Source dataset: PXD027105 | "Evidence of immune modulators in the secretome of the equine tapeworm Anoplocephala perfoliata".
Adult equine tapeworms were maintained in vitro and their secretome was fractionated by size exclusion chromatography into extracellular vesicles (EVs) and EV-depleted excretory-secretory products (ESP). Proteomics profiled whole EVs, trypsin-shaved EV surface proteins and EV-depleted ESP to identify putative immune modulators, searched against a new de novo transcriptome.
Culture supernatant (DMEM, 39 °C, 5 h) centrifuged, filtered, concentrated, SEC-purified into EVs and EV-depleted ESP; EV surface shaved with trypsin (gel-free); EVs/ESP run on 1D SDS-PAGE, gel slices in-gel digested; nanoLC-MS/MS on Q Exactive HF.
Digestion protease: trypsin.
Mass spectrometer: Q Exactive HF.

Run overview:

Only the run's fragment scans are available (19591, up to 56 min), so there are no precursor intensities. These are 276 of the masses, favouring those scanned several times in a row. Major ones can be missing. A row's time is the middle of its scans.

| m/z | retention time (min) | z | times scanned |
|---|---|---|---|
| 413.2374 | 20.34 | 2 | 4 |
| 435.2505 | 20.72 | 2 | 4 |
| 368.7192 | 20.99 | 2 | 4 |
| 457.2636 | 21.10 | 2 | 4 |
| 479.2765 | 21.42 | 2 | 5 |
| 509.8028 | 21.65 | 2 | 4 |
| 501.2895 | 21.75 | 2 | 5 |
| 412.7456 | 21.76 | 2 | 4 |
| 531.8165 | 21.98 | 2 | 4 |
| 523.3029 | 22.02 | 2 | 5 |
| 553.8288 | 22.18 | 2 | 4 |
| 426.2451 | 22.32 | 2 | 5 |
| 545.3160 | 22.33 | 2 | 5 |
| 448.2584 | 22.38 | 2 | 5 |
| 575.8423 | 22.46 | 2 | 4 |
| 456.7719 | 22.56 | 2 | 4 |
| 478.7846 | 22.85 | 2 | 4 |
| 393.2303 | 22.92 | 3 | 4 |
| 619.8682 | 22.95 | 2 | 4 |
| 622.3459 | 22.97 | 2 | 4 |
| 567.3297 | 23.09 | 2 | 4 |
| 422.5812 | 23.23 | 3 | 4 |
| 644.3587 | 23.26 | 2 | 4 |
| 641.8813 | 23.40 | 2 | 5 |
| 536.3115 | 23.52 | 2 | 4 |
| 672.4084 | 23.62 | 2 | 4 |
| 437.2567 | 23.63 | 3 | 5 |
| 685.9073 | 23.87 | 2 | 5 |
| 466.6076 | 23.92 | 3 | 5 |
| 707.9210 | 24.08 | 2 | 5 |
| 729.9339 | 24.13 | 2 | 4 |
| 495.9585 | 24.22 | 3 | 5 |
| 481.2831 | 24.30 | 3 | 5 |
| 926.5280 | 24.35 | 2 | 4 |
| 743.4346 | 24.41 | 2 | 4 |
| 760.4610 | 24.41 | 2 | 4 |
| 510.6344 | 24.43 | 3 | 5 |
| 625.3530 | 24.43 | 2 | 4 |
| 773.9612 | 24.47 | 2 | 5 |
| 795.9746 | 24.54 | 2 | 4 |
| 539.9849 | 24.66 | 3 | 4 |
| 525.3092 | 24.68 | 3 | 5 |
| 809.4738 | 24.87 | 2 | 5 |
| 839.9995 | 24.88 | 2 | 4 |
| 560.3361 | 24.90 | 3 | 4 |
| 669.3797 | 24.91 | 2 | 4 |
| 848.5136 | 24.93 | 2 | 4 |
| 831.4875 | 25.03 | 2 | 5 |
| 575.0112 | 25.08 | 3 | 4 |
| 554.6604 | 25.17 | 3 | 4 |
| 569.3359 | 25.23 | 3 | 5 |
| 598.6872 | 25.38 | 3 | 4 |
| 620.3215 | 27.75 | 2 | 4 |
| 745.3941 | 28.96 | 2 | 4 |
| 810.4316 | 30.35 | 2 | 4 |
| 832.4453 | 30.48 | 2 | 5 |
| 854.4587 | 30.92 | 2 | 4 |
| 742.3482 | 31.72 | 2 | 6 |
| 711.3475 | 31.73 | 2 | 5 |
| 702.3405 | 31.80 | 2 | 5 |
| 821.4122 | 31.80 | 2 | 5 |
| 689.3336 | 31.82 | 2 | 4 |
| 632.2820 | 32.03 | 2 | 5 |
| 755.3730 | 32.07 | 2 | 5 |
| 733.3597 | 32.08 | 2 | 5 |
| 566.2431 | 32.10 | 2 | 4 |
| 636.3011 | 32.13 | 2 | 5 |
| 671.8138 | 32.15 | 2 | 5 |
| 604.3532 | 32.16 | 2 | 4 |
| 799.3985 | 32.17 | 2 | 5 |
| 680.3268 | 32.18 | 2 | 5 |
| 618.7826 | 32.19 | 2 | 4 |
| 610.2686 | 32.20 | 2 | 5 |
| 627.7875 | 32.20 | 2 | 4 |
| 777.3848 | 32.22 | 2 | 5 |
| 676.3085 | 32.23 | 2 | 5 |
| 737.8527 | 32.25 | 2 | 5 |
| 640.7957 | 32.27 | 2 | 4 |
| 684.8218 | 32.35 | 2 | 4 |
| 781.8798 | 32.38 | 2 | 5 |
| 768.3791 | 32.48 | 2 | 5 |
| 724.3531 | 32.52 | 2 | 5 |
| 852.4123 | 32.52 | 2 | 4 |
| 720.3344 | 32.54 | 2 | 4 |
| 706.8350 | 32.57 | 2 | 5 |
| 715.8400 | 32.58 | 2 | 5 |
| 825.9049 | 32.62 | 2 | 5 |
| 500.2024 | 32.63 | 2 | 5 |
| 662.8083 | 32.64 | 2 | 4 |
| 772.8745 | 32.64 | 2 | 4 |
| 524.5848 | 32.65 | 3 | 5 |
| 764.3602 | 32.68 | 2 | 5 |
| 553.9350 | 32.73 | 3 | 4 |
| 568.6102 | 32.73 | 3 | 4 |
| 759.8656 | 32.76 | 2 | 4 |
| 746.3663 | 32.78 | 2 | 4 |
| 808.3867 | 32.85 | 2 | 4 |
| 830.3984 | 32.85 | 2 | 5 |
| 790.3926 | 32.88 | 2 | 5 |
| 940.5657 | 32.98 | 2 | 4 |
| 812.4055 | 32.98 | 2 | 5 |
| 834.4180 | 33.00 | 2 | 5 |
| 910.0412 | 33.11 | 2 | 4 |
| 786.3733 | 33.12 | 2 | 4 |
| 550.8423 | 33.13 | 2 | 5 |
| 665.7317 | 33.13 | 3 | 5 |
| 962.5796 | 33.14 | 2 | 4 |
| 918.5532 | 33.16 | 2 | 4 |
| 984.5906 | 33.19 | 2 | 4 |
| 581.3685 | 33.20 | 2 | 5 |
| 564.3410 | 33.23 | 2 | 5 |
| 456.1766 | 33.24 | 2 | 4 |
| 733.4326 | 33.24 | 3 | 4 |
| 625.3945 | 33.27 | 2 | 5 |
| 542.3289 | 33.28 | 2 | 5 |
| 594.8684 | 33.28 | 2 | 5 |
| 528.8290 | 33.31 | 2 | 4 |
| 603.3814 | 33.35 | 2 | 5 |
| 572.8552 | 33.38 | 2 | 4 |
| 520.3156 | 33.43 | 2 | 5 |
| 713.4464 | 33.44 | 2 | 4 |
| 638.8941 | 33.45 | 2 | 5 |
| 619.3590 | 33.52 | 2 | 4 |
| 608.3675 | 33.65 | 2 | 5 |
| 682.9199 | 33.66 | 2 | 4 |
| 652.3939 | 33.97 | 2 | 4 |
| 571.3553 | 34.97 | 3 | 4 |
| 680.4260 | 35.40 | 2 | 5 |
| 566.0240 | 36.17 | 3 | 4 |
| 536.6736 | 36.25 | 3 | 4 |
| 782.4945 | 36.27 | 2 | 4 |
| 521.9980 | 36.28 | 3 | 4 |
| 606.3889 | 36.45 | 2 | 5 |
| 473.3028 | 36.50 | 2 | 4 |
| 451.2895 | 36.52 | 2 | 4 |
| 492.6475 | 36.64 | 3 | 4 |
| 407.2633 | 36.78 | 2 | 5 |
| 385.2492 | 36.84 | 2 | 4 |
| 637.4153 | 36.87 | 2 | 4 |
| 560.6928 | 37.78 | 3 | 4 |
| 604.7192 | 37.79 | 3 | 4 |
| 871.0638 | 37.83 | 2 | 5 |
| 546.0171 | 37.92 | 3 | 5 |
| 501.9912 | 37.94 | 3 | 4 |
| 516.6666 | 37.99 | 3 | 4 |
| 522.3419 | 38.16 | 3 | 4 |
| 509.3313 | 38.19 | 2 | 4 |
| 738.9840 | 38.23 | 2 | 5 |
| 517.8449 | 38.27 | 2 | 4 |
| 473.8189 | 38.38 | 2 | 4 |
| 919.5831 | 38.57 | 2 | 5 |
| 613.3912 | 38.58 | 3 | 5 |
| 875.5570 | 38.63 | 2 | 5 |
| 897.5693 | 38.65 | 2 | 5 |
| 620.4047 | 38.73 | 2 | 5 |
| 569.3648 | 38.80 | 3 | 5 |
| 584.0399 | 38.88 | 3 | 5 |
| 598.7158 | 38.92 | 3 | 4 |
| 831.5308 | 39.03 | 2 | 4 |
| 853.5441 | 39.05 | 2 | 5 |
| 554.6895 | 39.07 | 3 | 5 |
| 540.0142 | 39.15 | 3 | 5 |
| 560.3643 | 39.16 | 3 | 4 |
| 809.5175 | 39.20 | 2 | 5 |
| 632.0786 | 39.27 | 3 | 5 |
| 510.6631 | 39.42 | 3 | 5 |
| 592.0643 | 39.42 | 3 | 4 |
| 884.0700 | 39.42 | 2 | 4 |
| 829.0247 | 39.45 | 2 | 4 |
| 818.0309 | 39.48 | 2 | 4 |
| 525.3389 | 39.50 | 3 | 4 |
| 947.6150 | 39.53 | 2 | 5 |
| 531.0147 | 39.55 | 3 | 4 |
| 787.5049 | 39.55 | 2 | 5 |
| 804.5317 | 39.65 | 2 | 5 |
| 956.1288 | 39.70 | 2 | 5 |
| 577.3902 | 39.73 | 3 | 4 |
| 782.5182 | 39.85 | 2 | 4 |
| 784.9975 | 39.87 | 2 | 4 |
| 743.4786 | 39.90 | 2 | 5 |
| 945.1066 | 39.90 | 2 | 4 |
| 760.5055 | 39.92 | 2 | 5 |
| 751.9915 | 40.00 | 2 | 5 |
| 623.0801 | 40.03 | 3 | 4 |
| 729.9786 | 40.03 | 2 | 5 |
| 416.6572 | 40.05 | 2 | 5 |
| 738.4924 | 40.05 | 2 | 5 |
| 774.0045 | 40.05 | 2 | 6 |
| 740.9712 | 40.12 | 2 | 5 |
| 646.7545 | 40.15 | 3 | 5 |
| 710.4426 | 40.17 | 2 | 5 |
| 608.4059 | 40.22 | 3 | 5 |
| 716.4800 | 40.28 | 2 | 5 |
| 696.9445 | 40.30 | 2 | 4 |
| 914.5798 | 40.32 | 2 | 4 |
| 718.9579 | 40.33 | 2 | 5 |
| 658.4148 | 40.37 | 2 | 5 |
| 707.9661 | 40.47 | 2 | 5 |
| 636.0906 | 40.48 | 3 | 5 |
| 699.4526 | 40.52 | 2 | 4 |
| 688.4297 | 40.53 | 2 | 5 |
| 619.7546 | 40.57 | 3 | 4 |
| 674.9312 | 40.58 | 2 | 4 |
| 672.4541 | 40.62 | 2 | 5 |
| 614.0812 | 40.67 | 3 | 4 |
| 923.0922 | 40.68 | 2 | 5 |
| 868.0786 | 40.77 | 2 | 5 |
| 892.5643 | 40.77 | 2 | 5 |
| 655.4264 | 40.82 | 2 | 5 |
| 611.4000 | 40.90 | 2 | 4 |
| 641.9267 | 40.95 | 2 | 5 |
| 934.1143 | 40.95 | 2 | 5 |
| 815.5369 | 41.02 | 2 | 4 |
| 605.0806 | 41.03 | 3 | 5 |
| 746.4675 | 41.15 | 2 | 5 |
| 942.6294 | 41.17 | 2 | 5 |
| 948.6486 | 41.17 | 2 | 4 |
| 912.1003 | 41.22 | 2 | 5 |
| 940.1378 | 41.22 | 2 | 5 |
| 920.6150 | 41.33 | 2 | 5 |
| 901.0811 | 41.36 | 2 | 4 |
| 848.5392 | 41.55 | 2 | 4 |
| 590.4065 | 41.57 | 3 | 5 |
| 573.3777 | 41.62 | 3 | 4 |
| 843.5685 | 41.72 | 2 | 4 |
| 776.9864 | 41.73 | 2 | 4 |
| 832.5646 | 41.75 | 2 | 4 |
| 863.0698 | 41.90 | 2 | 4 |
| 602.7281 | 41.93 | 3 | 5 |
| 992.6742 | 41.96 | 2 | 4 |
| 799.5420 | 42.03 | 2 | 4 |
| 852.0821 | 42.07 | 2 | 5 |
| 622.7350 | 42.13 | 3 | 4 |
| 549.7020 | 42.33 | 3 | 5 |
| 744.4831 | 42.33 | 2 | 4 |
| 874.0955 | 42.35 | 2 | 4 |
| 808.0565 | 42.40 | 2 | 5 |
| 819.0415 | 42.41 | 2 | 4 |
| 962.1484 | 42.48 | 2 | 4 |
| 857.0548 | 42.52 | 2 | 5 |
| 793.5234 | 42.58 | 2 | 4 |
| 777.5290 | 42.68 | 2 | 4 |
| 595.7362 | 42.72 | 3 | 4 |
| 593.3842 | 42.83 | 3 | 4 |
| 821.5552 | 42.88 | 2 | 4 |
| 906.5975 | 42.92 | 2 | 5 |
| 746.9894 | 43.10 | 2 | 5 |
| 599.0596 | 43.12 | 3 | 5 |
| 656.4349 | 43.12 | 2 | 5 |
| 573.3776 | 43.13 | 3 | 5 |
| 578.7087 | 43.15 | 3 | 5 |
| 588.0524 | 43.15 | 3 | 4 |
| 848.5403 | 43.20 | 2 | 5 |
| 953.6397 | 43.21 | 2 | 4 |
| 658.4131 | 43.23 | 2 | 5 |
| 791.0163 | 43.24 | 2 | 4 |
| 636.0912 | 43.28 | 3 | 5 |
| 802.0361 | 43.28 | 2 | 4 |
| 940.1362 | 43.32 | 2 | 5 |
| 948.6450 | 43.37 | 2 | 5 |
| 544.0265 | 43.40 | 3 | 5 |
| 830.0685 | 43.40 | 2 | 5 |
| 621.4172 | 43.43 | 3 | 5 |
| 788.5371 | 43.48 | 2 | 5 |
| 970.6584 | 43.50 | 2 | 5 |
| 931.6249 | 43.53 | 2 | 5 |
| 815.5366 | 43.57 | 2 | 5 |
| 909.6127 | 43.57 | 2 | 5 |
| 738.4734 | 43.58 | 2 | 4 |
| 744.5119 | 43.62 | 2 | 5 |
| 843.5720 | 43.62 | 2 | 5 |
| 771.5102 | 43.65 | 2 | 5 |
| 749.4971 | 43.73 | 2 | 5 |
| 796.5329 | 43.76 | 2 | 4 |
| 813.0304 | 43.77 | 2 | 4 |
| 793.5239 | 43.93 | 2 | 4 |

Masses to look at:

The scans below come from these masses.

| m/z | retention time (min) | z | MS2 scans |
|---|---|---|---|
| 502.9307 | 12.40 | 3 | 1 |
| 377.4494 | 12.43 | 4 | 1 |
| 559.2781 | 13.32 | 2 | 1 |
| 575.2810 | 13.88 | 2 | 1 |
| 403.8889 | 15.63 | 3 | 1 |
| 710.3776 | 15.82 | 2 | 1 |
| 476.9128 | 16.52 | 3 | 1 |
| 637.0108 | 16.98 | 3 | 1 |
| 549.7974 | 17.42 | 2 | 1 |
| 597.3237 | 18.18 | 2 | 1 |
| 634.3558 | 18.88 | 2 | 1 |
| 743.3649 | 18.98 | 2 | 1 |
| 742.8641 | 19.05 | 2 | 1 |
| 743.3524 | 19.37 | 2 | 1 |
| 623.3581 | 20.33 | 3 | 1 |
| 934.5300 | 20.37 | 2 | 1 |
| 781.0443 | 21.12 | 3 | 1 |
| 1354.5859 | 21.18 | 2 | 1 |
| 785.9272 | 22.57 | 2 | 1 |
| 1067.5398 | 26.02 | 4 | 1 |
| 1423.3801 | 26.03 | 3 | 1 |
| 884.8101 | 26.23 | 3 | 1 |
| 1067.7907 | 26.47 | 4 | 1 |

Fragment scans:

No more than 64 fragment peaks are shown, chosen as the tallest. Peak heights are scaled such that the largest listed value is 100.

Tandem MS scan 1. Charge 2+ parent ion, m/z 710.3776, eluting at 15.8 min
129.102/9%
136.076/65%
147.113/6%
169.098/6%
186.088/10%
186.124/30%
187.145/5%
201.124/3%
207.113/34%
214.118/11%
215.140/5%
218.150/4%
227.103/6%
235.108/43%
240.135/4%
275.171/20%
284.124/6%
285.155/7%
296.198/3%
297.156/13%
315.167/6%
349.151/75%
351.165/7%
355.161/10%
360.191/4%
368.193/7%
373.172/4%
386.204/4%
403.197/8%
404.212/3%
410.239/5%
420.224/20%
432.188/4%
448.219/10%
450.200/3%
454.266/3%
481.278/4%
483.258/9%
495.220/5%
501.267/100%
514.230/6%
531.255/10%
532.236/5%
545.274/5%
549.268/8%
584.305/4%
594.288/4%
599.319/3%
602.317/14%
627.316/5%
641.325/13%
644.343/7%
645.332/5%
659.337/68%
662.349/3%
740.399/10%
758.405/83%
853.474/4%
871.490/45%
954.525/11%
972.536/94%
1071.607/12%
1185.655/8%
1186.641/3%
Assignment: YANVTIVGTPEGAK [high, 99%]
Interpreted peaks: 147.113 is y1, 218.150 is y2, 275.171 is y3, 404.212 is y4, 501.267 is y5, 602.317 is y6, 659.337 is y7, 758.405 is y8, 871.490 is y9, 972.536 is y10, 1071.607 is y11, 1185.655 is y12, 235.108 is b2, 349.151 is b3, 448.219 is b4, 549.268 is b5, 662.349 is b6, 129.102 is y1-H2O, 201.124 is y2-NH3, 386.204 is y4-H2O, 483.258 is y5-H2O, 584.305 is y6-H2O, 641.325 is y7-H2O, 740.399 is y8-H2O, 853.474 is y9-H2O, 954.525 is y10-H2O, 531.255 is b5-H2O, 532.236 is b5-NH3, 644.343 is b6-H2O, 645.332 is b6-NH3, 207.113 is a2, 420.224 is a4, 186.088 is int AN, 186.124 is int NV-CO, 187.145 is int TI-CO, 214.118 is int NV, 215.140 is int TI, 227.103 is int PE, 284.124 is int PEG, 285.155 is int ANV, 297.156 is int NVT-H2O, 315.167 is int NVT, 355.161 is int PEGA, 136.076 is imm Y

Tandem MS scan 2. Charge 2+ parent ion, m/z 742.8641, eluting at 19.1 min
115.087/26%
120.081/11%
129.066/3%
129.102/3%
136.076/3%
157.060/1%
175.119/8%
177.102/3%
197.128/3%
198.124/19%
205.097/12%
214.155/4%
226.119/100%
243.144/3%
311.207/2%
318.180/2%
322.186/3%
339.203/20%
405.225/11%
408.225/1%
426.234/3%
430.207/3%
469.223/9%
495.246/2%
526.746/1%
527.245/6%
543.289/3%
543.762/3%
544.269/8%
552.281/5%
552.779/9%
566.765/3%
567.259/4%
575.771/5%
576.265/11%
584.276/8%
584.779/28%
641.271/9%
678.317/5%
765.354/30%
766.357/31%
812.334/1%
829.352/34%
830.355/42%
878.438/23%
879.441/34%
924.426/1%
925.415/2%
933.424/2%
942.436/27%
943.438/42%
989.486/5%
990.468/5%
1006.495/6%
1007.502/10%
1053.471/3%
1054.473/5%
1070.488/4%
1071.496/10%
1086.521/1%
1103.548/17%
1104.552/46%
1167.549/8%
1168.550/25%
Assignment: FGIPQISTGDM(ox)FR [high, 99%]
Interpreted peaks: 175.119 is y1, 322.186 is y2, 469.223 is y3, 641.271 is y5, 829.352 is y7, 942.436 is y8, 1070.488 is y9, 1167.549 is y10, 584.276 is y10++, 205.097 is b2, 318.180 is b3, 543.289 is b5, 405.225 is y3-CH4SO, 678.317 is y6-CH4SO, 765.354 is y7-CH4SO, 812.334 is y7-NH3, 878.438 is y8-CH4SO, 924.426 is y8-H2O, 925.415 is y8-NH3, 1006.495 is y9-CH4SO, 1053.471 is y9-NH3, 526.746 is y9-H2O++, 1103.548 is y10-CH4SO, 552.281 is y10-CH4SO++, 575.771 is y10-NH3++, 177.102 is a2, 339.203 is int IPQ, 426.234 is int PQIS, 120.081 is imm F

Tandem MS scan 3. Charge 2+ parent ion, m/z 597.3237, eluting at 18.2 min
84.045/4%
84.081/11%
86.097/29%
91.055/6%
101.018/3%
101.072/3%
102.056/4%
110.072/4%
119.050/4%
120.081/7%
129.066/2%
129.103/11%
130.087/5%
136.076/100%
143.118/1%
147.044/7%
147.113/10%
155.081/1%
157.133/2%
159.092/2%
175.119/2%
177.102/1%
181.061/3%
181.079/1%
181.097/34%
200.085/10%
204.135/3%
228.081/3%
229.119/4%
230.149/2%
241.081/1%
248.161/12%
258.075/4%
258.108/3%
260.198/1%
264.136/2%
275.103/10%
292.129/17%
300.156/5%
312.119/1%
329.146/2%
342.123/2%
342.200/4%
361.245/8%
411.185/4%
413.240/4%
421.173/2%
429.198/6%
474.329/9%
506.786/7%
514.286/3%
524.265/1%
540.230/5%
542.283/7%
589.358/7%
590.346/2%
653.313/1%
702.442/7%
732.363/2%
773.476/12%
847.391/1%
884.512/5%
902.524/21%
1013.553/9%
Assignment: YQEALDLLTK [high, 99%]
Interpreted peaks: 147.113 is y1, 248.161 is y2, 361.245 is y3, 474.329 is y4, 589.358 is y5, 702.442 is y6, 773.476 is y7, 902.524 is y8, 292.129 is b2, 421.173 is b3, 129.103 is y1-H2O, 130.087 is y1-NH3, 230.149 is y2-H2O, 884.512 is y8-H2O, 1013.553 is y9-NH3, 506.786 is y9-H2O++, 275.103 is b2-NH3, 264.136 is a2, 229.119 is int LD, 258.108 is int QE, 300.156 is int ALD, 329.146 is int QEA, 413.240 is int ALDL, 429.198 is int EALD, 84.045 is imm E-H2O, 84.081 is imm K-NH3, 86.097 is imm L/I, 101.072 is imm Q, 102.056 is imm E, 136.076 is imm Y

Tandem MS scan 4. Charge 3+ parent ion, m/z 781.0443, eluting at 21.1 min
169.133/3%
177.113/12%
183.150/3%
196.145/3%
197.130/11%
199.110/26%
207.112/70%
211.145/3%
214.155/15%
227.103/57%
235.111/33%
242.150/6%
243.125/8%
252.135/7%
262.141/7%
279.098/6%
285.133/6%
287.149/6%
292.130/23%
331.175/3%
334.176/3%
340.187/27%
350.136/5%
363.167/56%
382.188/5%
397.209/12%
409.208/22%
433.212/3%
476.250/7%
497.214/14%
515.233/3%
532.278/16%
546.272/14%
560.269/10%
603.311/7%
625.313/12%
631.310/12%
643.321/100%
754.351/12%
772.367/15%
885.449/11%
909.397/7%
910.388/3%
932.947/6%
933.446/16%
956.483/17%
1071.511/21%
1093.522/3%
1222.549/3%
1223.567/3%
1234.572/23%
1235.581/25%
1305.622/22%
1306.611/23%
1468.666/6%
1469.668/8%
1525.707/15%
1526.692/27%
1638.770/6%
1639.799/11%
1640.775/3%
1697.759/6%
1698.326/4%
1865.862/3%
Assignment: AYQLPELGYAYDALEPHFDK with an M+1 precursor [high, 99%]
Interpreted peaks: 262.141 is y2, 409.208 is y3, 546.272 is y4, 643.321 is y5, 772.367 is y6, 885.449 is y7, 956.483 is y8, 1071.511 is y9, 1234.572 is y10, 1305.622 is y11, 1468.666 is y12, 1525.707 is y13, 1638.770 is y14, 932.947 is y16++, 235.111 is b2, 363.167 is b3, 476.250 is b4, 625.313 is y5-H2O, 754.351 is y6-H2O, 207.112 is a2, 183.150 is int LP-CO, 199.110 is int PE-CO, 211.145 is int LP, 214.155 is int QL-CO, 227.103 is int PE, 242.150 is int QL, 279.098 is int YD, 285.133 is int HF, 292.130 is int YQ, 334.176 is int LGY, 340.187 is int LPE, 350.136 is int AYD, 382.188 is int PHF, 397.209 is int PELG, 497.214 is int PHFD, 560.269 is int PELGY, 631.310 is int PELGYA, 933.446 is y16++ isotope, 1235.581 is y10 isotope, 1469.668 is y12 isotope

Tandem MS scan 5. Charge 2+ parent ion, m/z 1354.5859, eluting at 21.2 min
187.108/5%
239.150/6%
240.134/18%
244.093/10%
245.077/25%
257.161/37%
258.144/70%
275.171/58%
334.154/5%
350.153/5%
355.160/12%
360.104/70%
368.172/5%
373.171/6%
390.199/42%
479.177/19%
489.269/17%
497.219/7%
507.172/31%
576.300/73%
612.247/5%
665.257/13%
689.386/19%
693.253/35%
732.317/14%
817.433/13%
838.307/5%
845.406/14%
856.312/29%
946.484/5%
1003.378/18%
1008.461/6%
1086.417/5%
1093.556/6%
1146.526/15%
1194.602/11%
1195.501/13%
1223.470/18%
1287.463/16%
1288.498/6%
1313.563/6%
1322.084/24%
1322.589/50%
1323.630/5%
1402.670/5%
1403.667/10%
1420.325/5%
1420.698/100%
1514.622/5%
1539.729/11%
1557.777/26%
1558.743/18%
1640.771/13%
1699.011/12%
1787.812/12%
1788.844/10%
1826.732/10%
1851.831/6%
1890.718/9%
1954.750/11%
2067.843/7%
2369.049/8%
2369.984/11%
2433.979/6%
Assignment: DEDFWYFM(ox)HPETFEQISVDEK [fairly high, 90%]
Interpreted peaks: 1558.743 is y13, 1008.461 is y16++, 245.077 is b2, 360.104 is b3, 507.172 is b4, 693.253 is b5, 856.312 is b6, 1003.378 is b7, 1287.463 is b9, 1890.718 is b14, 258.144 is y2-H2O, 373.171 is y3-H2O, 1403.667 is y12-H2O, 1788.844 is y15-CH4SO, 838.307 is b6-H2O, 1086.417 is b8-CH4SO, 1826.732 is b14-CH4SO, 479.177 is a4, 665.257 is a5, 497.219 is int FWY, 612.247 is int DFWY, 732.317 is int PETFEQ

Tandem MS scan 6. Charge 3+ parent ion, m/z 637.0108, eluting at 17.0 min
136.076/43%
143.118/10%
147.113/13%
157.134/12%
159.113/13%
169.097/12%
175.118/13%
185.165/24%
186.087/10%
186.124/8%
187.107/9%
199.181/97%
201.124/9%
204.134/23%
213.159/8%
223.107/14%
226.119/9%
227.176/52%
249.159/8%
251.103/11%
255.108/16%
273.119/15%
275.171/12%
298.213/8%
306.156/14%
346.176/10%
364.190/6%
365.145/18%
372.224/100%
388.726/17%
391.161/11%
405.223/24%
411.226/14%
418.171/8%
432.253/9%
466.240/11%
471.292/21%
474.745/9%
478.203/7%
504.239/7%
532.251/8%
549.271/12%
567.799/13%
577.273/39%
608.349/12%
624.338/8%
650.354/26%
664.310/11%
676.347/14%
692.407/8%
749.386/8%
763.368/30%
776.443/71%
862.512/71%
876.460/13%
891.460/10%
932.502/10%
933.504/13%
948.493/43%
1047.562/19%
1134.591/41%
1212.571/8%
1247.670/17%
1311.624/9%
Assignment: ILANSYLSVGDPAHVPAGK [high, 99%]
Interpreted peaks: 147.113 is y1, 204.134 is y2, 275.171 is y3, 372.224 is y4, 471.292 is y5, 608.349 is y6, 776.443 is y8, 388.726 is y8++, 891.460 is y9, 948.493 is y10, 474.745 is y10++, 1047.562 is y11, 1134.591 is y12, 567.799 is y12++, 1247.670 is y13, 624.338 is y13++, 749.386 is y15++, 227.176 is b2, 298.213 is b3, 186.124 is y2-H2O, 187.107 is y2-NH3, 466.240 is y10-NH3++, 199.181 is a2, 169.097 is int PA, 186.087 is int AN, 201.124 is int LS, 223.107 is int SY-CO, 226.119 is int PAG, 251.103 is int SY, 255.108 is int ANS-H2O, 273.119 is int ANS, 306.156 is int PAH, 346.176 is int SYL-H2O, 364.190 is int SYL, 365.145 is int NSY, 405.223 is int PAHV, 136.076 is imm Y

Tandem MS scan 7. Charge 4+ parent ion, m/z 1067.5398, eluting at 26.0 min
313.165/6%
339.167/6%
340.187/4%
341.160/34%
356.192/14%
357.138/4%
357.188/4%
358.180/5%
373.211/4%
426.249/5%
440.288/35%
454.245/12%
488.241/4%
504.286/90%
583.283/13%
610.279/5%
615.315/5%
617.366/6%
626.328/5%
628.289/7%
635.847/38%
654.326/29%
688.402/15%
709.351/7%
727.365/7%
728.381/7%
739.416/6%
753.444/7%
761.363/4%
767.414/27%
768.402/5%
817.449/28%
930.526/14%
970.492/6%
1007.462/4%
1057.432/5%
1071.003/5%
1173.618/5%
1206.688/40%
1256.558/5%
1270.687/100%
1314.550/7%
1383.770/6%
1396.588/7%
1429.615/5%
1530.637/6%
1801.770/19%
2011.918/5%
Assignment: GTLTDGTVFDSSYDRGEPIEFQLNQLIPGWIEAIPM(ox)LK [fairly high, 90%]
Interpreted peaks: 504.286 is y4, 617.366 is y5, 688.402 is y6, 817.449 is y7, 930.526 is y8, 1173.618 is y10, 1270.687 is y11, 635.847 is y11++, 1383.770 is y12, 373.211 is b4, 488.241 is b5, 1007.462 is b10, 1801.770 is b17, 2011.918 is b19, 1071.003 is b20++, 440.288 is y4-CH4SO, 1206.688 is y11-CH4SO, 628.289 is b7-H2O, 727.365 is b8-H2O, 1256.558 is b23-NH3++, 340.187 is int EPI, 341.160 is int PGW, 356.192 is int QLN, 358.180 is int IPM(ox), 454.245 is int IPGW, 583.283 is int PGWIE, 615.315 is int PIEFQ, 654.326 is int PGWIEA

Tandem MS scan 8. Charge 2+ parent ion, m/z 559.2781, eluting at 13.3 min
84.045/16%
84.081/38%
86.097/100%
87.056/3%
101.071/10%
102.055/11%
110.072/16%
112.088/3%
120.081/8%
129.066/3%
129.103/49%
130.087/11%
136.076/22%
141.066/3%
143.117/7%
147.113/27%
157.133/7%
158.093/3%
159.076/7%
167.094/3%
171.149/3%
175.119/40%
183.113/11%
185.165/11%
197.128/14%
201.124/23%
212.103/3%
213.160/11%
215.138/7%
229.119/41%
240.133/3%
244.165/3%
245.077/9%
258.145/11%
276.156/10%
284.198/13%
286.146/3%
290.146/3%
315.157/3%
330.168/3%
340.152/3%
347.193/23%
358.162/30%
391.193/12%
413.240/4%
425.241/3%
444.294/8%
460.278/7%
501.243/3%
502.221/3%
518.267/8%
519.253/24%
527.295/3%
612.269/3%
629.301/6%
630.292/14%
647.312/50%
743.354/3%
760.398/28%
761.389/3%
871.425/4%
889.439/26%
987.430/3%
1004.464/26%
Assignment: LDEIQQTDR [high, 99%]
Interpreted peaks: 175.119 is y1, 290.146 is y2, 391.193 is y3, 519.253 is y4, 647.312 is y5, 760.398 is y6, 889.439 is y7, 1004.464 is y8, 229.119 is b2, 358.162 is b3, 158.093 is y1-NH3, 501.243 is y4-H2O, 502.221 is y4-NH3, 629.301 is y5-H2O, 630.292 is y5-NH3, 315.157 is y5-H2O++, 871.425 is y7-H2O, 987.430 is y8-NH3, 340.152 is b3-H2O, 201.124 is a2, 330.168 is a3, 245.077 is int DE, 84.045 is imm E-H2O, 86.097 is imm L/I, 101.071 is imm Q, 102.055 is imm E, 112.088 is imm R-NH3

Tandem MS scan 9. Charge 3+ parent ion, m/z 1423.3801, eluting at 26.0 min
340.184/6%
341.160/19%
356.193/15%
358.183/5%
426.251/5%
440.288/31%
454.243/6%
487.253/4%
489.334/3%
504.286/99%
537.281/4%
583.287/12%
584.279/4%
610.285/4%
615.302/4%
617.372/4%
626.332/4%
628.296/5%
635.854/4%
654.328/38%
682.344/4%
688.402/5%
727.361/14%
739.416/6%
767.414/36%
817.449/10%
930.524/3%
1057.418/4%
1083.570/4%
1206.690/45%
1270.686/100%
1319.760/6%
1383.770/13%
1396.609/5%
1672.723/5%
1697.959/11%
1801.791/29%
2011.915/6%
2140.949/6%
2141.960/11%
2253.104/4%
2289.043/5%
Assignment: GTLTDGTVFDSSYDRGEPIEFQLNQLIPGWIEAIPM(ox)LK with an M+1 precursor [medium, 80%] or GTLTDGTVFDSSYDRGEPIEFQLN(deam)QLIPGWIEAIPM(ox)LK [very low, 5%] or something unlisted [very low, 15%]
Interpreted peaks (best match): 504.286 is y4, 617.372 is y5, 688.402 is y6, 817.449 is y7, 930.524 is y8, 1270.686 is y11, 635.854 is y11++, 1383.770 is y12, 1672.723 is b16, 1801.791 is b17, 2011.915 is b19, 2140.949 is b20, 440.288 is y4-CH4SO, 487.253 is y4-NH3, 1206.690 is y11-CH4SO, 628.296 is b7-H2O, 727.361 is b8-H2O, 340.184 is int EPI, 341.160 is int PGW, 356.193 is int QLN, 454.243 is int IPGW, 583.287 is int PGWIE, 654.328 is int PGWIEA, 2141.960 is b20 isotope

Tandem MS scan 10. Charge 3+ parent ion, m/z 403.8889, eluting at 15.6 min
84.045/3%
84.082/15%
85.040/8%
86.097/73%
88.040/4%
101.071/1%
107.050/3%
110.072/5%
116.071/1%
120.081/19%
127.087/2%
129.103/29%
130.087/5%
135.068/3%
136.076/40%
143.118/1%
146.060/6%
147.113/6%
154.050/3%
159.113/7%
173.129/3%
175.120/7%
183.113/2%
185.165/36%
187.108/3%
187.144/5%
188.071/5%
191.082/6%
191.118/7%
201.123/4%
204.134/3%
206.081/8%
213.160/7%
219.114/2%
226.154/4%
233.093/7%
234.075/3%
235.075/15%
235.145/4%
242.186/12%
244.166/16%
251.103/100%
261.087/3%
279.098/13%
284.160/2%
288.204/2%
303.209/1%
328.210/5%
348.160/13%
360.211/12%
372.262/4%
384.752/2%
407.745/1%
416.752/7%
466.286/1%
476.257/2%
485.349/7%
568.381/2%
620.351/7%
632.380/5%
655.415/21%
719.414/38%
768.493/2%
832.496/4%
Assignment: DYVISM(ox)LKPK [high, 99%]
Interpreted peaks: 147.113 is y1, 244.166 is y2, 372.262 is y3, 485.349 is y4, 632.380 is y5, 719.414 is y6, 360.211 is y6++, 832.496 is y7, 416.752 is y7++, 466.286 is y8++, 279.098 is b2, 129.103 is y1-H2O, 130.087 is y1-NH3, 226.154 is y2-H2O, 568.381 is y5-CH4SO, 655.415 is y6-CH4SO, 328.210 is y6-CH4SO++, 384.752 is y7-CH4SO++, 407.745 is y7-H2O++, 261.087 is b2-H2O, 88.040 is a1, 251.103 is a2, 173.129 is int IS-CO, 183.113 is int IS-H2O, 185.165 is int VI-CO, 201.123 is int IS, 213.160 is int VI, 235.075 is int SM(ox), 242.186 is int LK, 348.160 is int ISM(ox), 476.257 is int SM(ox)LK, 84.082 is imm K-NH3, 86.097 is imm L/I, 136.076 is imm Y

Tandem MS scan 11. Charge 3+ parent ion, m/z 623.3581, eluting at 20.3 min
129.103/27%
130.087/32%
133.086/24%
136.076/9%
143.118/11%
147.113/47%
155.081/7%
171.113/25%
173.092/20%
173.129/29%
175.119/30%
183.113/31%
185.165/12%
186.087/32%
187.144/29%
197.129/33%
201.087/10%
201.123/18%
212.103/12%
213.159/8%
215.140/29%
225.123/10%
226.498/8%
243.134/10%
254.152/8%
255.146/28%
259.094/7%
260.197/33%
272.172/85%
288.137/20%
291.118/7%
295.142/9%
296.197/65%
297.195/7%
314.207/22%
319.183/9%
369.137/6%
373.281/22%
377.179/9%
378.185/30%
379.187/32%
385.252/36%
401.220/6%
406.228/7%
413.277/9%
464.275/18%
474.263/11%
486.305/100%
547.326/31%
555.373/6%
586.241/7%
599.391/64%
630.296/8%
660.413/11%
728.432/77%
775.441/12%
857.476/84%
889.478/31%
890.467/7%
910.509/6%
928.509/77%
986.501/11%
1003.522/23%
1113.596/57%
Assignment: VTLVATGIGQAEELTLPR [fairly high, 90%]
Interpreted peaks: 175.119 is y1, 272.172 is y2, 385.252 is y3, 486.305 is y4, 599.391 is y5, 728.432 is y6, 857.476 is y7, 928.509 is y8, 1113.596 is y10, 201.123 is b2, 314.207 is b3, 413.277 is b4, 255.146 is y2-NH3, 910.509 is y8-H2O, 183.113 is b2-H2O, 296.197 is b3-H2O, 173.129 is a2, 143.118 is int VA-CO, 155.081 is int AT-H2O, 171.113 is int VA, 173.092 is int AT, 185.165 is int LV-CO, 186.087 is int GQ, 187.144 is int TL-CO, 197.129 is int TL-H2O, 201.087 is int AE, 213.159 is int LV, 215.140 is int TL, 225.123 is int EL-H2O, 243.134 is int EL, 259.094 is int EE

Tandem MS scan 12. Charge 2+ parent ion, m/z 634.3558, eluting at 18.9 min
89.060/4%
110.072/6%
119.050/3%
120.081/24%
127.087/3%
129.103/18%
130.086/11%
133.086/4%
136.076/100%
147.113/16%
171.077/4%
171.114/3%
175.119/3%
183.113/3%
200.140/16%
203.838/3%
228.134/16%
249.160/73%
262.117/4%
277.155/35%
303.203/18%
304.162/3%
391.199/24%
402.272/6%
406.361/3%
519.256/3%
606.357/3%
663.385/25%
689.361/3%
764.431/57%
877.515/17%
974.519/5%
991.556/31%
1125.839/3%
Assignment: YLNITGGFVGVK [high, 99%]
Interpreted peaks: 147.113 is y1, 303.203 is y3, 402.272 is y4, 606.357 is y6, 663.385 is y7, 764.431 is y8, 877.515 is y9, 991.556 is y10, 277.155 is b2, 391.199 is b3, 129.103 is y1-H2O, 130.086 is y1-NH3, 249.160 is a2, 200.140 is int LN-CO, 228.134 is int LN, 262.117 is int GGF, 120.081 is imm F, 136.076 is imm Y

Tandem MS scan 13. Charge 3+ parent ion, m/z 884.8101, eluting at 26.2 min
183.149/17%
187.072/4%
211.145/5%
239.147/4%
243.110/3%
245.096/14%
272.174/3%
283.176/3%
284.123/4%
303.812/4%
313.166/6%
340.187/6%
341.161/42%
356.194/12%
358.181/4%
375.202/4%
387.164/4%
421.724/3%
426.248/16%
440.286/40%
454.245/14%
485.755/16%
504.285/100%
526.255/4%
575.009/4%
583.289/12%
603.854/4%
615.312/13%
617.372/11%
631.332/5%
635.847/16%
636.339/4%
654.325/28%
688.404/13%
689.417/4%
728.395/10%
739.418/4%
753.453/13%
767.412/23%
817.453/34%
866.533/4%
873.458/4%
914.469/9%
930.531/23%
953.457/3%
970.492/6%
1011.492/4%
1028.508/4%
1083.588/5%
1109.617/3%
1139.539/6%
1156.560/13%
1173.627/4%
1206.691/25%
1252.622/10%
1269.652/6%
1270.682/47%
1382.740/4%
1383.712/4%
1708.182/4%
Against scan 7, the neutral mass is about 1614.72 Da lighter. Shared peaks include that scan's y4, y5, y6, y7, y8, y10, y11 and y11++.
Assignment: GEPIEFQLNQLIPGWIEAIPM(ox)LK [high, 99%]
Interpreted peaks: 504.285 is y4, 617.372 is y5, 688.404 is y6, 817.453 is y7, 930.531 is y8, 1173.627 is y10, 1270.682 is y11, 635.847 is y11++, 187.072 is b2, 284.123 is b3, 526.255 is b5, 914.469 is b8, 1028.508 is b9, 1156.560 is b10, 1269.652 is b11, 1382.740 is b12, 440.286 is y4-CH4SO, 753.453 is y7-CH4SO, 866.533 is y8-CH4SO, 1206.691 is y11-CH4SO, 1011.492 is b9-NH3, 1139.539 is b10-NH3, 1252.622 is b11-NH3, 183.149 is int PI-CO, 211.145 is int PI, 243.110 is int NQ, 245.096 is int PM(ox), 340.187 is int EPI, 341.161 is int PGW, 356.194 is int QLN, 358.181 is int IPM(ox), 454.245 is int IPGW, 583.289 is int PGWIE, 615.312 is int PIEFQ, 654.325 is int PGWIEA, 728.395 is int PIEFQL

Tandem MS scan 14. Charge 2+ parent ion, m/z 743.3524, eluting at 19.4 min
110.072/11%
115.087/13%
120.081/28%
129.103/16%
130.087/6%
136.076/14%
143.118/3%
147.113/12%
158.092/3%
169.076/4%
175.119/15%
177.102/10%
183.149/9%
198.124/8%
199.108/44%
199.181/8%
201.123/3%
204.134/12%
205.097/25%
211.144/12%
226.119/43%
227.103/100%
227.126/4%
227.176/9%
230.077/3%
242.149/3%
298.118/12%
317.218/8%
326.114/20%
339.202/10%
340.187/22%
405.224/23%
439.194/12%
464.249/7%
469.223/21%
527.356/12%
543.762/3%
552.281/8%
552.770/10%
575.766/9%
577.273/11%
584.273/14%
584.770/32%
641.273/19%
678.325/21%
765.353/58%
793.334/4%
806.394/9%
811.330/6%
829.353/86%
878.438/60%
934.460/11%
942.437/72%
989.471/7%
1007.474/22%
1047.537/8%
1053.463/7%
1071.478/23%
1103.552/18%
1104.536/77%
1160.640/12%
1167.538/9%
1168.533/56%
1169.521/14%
Relative to scan 2, this peptide measures about 0.98 Da heavier. Shared peaks include scan 2's b2, y1, y3, y5, y7 and y8. Moved by the same mass, divided by the ion's charge: scan 2's y9 to 1071.478, y10 to 1168.533, y10++ to 584.770.
Assignment: FGIPQ(deam)ISTGDM(ox)FR [high, 99%]
Interpreted peaks: 175.119 is y1, 469.223 is y3, 641.273 is y5, 829.353 is y7, 942.437 is y8, 1071.478 is y9, 1168.533 is y10, 584.770 is y10++, 205.097 is b2, 158.092 is y1-NH3, 405.224 is y3-CH4SO, 577.273 is y5-CH4SO, 678.325 is y6-CH4SO, 765.353 is y7-CH4SO, 878.438 is y8-CH4SO, 1053.463 is y9-H2O, 1104.536 is y10-CH4SO, 552.770 is y10-CH4SO++, 575.766 is y10-H2O++, 177.102 is a2, 340.187 is int IPQ(deam), 120.081 is imm F

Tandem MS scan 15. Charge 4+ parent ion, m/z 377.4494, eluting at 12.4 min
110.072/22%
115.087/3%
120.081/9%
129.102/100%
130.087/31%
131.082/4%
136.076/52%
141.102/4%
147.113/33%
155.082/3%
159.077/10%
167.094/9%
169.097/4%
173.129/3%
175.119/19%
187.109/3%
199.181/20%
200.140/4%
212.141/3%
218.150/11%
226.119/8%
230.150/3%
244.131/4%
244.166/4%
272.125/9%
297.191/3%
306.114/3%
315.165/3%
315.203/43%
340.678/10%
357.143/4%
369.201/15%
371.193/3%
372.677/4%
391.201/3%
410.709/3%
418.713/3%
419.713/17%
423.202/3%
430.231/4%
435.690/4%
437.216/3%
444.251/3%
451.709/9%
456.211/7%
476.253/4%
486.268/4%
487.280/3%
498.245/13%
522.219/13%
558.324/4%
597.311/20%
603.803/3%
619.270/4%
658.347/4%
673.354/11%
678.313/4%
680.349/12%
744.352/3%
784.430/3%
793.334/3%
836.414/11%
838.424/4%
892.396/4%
Assignment: ATKVDGVYDKDPAK [high, 99%]
Interpreted peaks: 147.113 is y1, 218.150 is y2, 315.203 is y3, 430.231 is y4, 558.324 is y5, 673.354 is y6, 836.414 is y7, 418.713 is y7++, 603.803 is y11++, 129.102 is y1-H2O, 130.087 is y1-NH3, 200.140 is y2-H2O, 297.191 is y3-H2O, 155.082 is b2-H2O, 272.125 is int VDG, 371.193 is int VDGV, 456.211 is int DKDP, 522.219 is int YDKD, 136.076 is imm Y

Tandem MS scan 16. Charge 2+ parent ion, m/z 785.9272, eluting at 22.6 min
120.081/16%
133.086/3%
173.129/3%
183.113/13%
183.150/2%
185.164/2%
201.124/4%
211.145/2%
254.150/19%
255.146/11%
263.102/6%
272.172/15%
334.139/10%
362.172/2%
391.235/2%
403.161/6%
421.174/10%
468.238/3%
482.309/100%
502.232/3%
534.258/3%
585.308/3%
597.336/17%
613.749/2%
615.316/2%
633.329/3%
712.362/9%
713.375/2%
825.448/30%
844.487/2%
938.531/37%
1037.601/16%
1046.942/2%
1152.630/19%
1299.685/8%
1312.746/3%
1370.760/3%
Assignment: LSAFDVILDDPIPR [high, 99%]
Interpreted peaks: 272.172 is y2, 482.309 is y4, 597.336 is y5, 712.362 is y6, 825.448 is y7, 938.531 is y8, 1037.601 is y9, 1152.630 is y10, 201.124 is b2, 534.258 is b5, 633.329 is b6, 1299.685 is b12, 255.146 is y2-NH3, 183.113 is b2-H2O, 254.150 is b3-H2O, 615.316 is b6-H2O, 173.129 is a2, 183.150 is int PI-CO, 211.145 is int PI, 263.102 is int FD, 334.139 is int AFD, 362.172 is int FDV, 421.174 is int SAFD, 120.081 is imm F

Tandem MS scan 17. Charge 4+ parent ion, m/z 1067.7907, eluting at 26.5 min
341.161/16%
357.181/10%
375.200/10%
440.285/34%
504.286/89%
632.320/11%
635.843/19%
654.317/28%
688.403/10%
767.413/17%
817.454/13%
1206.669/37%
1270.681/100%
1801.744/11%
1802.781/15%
Assignment: GTLTDGTVFDSSYDRGEPIEFQLNQLIPGWIEAIPM(ox)LK with an M+1 precursor [low, 55%] or something unlisted [low, 45%]
Interpreted peaks: 504.286 is y4, 688.403 is y6, 817.454 is y7, 1270.681 is y11, 635.843 is y11++, 440.285 is y4-CH4SO, 341.161 is int PGW, 654.317 is int PGWIEA

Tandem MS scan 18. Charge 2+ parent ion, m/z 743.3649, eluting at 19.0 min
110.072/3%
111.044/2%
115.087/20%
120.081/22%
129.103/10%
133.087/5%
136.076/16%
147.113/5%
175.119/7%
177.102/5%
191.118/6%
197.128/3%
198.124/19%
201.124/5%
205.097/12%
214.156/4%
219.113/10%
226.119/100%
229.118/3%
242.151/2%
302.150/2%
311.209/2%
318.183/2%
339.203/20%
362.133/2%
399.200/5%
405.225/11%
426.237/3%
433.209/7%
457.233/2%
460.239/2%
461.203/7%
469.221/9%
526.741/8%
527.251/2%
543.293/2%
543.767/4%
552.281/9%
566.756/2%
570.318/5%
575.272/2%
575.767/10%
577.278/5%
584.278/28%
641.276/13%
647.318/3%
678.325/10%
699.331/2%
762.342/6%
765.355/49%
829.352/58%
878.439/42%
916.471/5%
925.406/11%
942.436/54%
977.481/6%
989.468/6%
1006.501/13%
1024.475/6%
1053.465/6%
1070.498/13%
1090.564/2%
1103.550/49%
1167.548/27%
Assignment: FGIPQISTGDM(ox)FR with an M+1 precursor [high, 99%]
Interpreted peaks: 175.119 is y1, 469.221 is y3, 641.276 is y5, 829.352 is y7, 942.436 is y8, 1070.498 is y9, 1167.548 is y10, 584.278 is y10++, 205.097 is b2, 318.183 is b3, 543.293 is b5, 405.225 is y3-CH4SO, 577.278 is y5-CH4SO, 678.325 is y6-CH4SO, 765.355 is y7-CH4SO, 878.439 is y8-CH4SO, 925.406 is y8-NH3, 1006.501 is y9-CH4SO, 1053.465 is y9-NH3, 526.741 is y9-H2O++, 1103.550 is y10-CH4SO, 552.281 is y10-CH4SO++, 575.272 is y10-H2O++, 575.767 is y10-NH3++, 177.102 is a2, 339.203 is int IPQ, 426.237 is int PQIS, 120.081 is imm F

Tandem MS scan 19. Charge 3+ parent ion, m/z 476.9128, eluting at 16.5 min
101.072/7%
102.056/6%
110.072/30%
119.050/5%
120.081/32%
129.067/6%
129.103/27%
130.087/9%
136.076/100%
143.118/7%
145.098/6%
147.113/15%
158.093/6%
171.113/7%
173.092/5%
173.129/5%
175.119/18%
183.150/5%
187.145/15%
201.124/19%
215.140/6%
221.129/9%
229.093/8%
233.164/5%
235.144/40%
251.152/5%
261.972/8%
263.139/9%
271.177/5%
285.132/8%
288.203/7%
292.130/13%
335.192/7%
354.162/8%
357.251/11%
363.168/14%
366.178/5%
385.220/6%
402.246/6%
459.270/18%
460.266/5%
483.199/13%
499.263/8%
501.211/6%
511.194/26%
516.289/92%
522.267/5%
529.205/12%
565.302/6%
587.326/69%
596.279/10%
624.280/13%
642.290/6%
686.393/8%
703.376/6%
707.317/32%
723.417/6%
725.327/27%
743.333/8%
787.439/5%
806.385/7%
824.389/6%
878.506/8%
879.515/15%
Assignment: EDFHITVAGGNLR [high, 99%]
Interpreted peaks: 175.119 is y1, 288.203 is y2, 402.246 is y3, 459.270 is y4, 516.289 is y5, 587.326 is y6, 686.393 is y7, 787.439 is y8, 529.205 is b4, 642.290 is b5, 743.333 is b6, 158.093 is y1-NH3, 271.177 is y2-NH3, 385.220 is y3-NH3, 499.263 is y5-NH3, 335.192 is y7-NH3++, 511.194 is b4-H2O, 624.280 is b5-H2O, 725.327 is b6-H2O, 363.168 is b6-H2O++, 824.389 is b7-H2O, 102.056 is a1, 501.211 is a4, 101.072 is int AG-CO, 129.067 is int AG, 143.118 is int VA-CO, 171.113 is int VA, 173.129 is int TV-CO, 187.145 is int IT-CO, 201.124 is int TV, 215.140 is int IT, 229.093 is int GGN, 251.152 is int HI, 110.072 is imm H, 120.081 is imm F

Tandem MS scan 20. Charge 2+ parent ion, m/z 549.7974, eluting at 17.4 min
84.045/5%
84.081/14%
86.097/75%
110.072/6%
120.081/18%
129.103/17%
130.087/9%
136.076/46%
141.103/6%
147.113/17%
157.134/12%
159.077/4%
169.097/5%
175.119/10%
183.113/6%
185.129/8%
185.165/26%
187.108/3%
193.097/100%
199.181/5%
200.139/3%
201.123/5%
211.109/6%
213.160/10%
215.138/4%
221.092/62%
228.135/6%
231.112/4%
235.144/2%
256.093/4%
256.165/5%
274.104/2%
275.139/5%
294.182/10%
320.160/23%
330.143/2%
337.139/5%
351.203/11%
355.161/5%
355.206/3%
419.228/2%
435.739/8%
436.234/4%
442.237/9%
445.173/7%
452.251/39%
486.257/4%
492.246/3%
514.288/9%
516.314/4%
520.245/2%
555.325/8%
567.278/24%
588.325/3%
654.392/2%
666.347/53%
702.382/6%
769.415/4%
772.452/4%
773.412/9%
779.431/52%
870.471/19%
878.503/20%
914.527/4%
Assignment: GYVIVDTGFK [fairly high, 90%]
Interpreted peaks: 147.113 is y1, 294.182 is y2, 351.203 is y3, 452.251 is y4, 567.278 is y5, 666.347 is y6, 779.431 is y7, 878.503 is y8, 221.092 is b2, 320.160 is b3, 129.103 is y1-H2O, 130.087 is y1-NH3, 275.139 is y5-H2O++, 193.097 is a2, 159.077 is int TG, 185.165 is int VI-CO, 213.160 is int VI, 256.093 is int DTG-H2O, 274.104 is int DTG, 84.081 is imm K-NH3, 86.097 is imm L/I, 120.081 is imm F, 136.076 is imm Y

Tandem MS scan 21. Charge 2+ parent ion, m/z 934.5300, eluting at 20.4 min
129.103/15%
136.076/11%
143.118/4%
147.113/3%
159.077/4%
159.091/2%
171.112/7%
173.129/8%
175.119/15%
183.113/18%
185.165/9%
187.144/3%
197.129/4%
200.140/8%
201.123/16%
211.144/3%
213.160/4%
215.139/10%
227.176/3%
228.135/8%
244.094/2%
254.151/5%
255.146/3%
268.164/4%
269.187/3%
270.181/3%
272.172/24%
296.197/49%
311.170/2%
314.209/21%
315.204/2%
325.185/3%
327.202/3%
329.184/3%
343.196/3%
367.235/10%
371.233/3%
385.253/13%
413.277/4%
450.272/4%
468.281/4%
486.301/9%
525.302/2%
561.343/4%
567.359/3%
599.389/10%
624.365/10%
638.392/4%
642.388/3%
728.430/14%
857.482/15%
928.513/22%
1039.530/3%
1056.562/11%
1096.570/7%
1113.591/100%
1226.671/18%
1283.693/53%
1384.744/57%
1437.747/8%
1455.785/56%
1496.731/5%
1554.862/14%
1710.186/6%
Same neutral mass as scan 11, in a different charge state and at about the same time. Shared peaks include that scan's y2, y3, y4, y5, y6, y7, y8 and y10.
Assignment: VTLVATGIGQAEELTLPR [high, 99%]
Interpreted peaks: 175.119 is y1, 272.172 is y2, 385.253 is y3, 486.301 is y4, 599.389 is y5, 728.430 is y6, 857.482 is y7, 928.513 is y8, 1056.562 is y9, 1113.591 is y10, 1226.671 is y11, 1283.693 is y12, 1384.744 is y13, 1455.785 is y14, 1554.862 is y15, 201.123 is b2, 314.209 is b3, 413.277 is b4, 642.388 is b7, 255.146 is y2-NH3, 1039.530 is y9-NH3, 1096.570 is y10-NH3, 1437.747 is y14-H2O, 183.113 is b2-H2O, 296.197 is b3-H2O, 567.359 is b6-H2O, 624.365 is b7-H2O, 173.129 is a2, 143.118 is int VA-CO, 159.077 is int TG, 171.112 is int VA, 185.165 is int LV-CO, 187.144 is int TL-CO, 197.129 is int TL-H2O, 211.144 is int LP, 213.160 is int LV, 215.139 is int TL, 228.135 is int GIG, 329.184 is int VATG, 343.196 is int ATGI

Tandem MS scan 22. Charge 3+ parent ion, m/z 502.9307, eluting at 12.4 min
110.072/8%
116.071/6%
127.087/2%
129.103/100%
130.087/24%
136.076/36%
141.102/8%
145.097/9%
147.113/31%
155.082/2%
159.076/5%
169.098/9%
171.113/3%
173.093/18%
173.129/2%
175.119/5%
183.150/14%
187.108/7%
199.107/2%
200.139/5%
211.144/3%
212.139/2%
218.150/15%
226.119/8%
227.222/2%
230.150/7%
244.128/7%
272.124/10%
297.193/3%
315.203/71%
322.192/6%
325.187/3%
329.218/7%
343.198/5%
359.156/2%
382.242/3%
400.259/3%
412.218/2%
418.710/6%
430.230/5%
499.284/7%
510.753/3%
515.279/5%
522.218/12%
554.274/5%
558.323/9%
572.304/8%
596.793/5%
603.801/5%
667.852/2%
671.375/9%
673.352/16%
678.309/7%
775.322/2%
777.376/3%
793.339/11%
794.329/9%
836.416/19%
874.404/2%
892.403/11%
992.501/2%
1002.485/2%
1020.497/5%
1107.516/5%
The same neutral mass as scan 15, at another charge and at about the same time. The peaks in common include scan 15's y2, y3, y4, y5, y6, y7, y7++ and y11++.
Assignment: ATKVDGVYDKDPAK [high, 99%]
Interpreted peaks: 147.113 is y1, 218.150 is y2, 315.203 is y3, 430.230 is y4, 558.323 is y5, 673.352 is y6, 836.416 is y7, 418.710 is y7++, 992.501 is y9, 1107.516 is y10, 554.274 is y10++, 603.801 is y11++, 667.852 is y12++, 173.093 is b2, 400.259 is b4, 515.279 is b5, 572.304 is b6, 671.375 is b7, 596.793 is b11++, 129.103 is y1-H2O, 130.087 is y1-NH3, 200.139 is y2-H2O, 297.193 is y3-H2O, 412.218 is y4-H2O, 155.082 is b2-H2O, 382.242 is b4-H2O, 145.097 is a2, 141.102 is int PA-CO, 169.098 is int PA, 212.139 is int TK-H2O, 230.150 is int TK, 244.128 is int DK, 272.124 is int VDG, 329.218 is int TKV, 343.198 is int KVD, 359.156 is int DKD, 522.218 is int YDKD, 136.076 is imm Y

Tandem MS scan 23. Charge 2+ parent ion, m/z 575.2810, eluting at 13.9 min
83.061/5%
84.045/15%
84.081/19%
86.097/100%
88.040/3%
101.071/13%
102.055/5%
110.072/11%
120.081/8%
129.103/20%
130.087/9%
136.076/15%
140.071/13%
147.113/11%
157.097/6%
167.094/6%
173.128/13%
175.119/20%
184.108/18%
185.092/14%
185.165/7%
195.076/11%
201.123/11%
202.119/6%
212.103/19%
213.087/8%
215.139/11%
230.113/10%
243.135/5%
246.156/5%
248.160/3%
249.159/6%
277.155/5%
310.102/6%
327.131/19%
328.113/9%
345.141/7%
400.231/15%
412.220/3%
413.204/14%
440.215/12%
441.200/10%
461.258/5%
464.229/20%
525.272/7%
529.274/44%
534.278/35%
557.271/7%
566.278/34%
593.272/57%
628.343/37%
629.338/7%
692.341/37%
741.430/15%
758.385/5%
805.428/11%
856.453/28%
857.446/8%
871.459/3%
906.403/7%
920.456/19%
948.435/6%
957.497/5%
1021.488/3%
Assignment: QTDLVEAM(ox)AR [high, 99%]
Interpreted peaks: 175.119 is y1, 246.156 is y2, 464.229 is y4, 593.272 is y5, 692.341 is y6, 805.428 is y7, 920.456 is y8, 230.113 is b2, 345.141 is b3, 400.231 is y4-CH4SO, 529.274 is y5-CH4SO, 628.343 is y6-CH4SO, 741.430 is y7-CH4SO, 856.453 is y8-CH4SO, 957.497 is y9-CH4SO, 212.103 is b2-H2O, 213.087 is b2-NH3, 327.131 is b3-H2O, 328.113 is b3-NH3, 440.215 is b4-H2O, 441.200 is b4-NH3, 101.071 is a1, 202.119 is a2, 566.278 is precursor-H2O++, 84.045 is imm E-H2O, 86.097 is imm L/I, 88.040 is imm D, 102.055 is imm E

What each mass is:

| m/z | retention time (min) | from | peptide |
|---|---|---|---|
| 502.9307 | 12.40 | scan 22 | ATKVDGVYDKDPAK |
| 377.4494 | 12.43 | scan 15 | ATKVDGVYDKDPAK |
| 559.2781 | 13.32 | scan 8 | LDEIQQTDR |
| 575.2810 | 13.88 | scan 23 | QTDLVEAM(ox)AR |
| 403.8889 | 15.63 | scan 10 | DYVISM(ox)LKPK |
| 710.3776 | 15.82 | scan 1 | YANVTIVGTPEGAK |
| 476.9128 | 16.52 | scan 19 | EDFHITVAGGNLR |
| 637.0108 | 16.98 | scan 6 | ILANSYLSVGDPAHVPAGK |
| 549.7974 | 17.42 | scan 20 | GYVIVDTGFK |
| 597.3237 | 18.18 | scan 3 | YQEALDLLTK |
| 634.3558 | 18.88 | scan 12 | YLNITGGFVGVK |
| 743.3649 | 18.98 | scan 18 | FGIPQISTGDM(ox)FR with an M+1 precursor |
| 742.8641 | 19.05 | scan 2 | FGIPQISTGDM(ox)FR |
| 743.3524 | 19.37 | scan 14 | FGIPQ(deam)ISTGDM(ox)FR |
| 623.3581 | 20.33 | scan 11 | VTLVATGIGQAEELTLPR |
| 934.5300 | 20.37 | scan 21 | VTLVATGIGQAEELTLPR |
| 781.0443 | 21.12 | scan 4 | AYQLPELGYAYDALEPHFDK with an M+1 precursor |
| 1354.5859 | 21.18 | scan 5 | DEDFWYFM(ox)HPETFEQISVDEK |
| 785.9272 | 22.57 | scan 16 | LSAFDVILDDPIPR |
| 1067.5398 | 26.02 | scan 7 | GTLTDGTVFDSSYDRGEPIEFQLNQLIPGWIEAIPM(ox)LK |
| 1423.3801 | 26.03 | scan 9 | GTLTDGTVFDSSYDRGEPIEFQLNQLIPGWIEAIPM(ox)LK with an M+1 precursor (uncertain) |
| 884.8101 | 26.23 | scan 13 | GEPIEFQLNQLIPGWIEAIPM(ox)LK |
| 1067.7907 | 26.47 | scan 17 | GTLTDGTVFDSSYDRGEPIEFQLNQLIPGWIEAIPM(ox)LK with an M+1 precursor (uncertain) |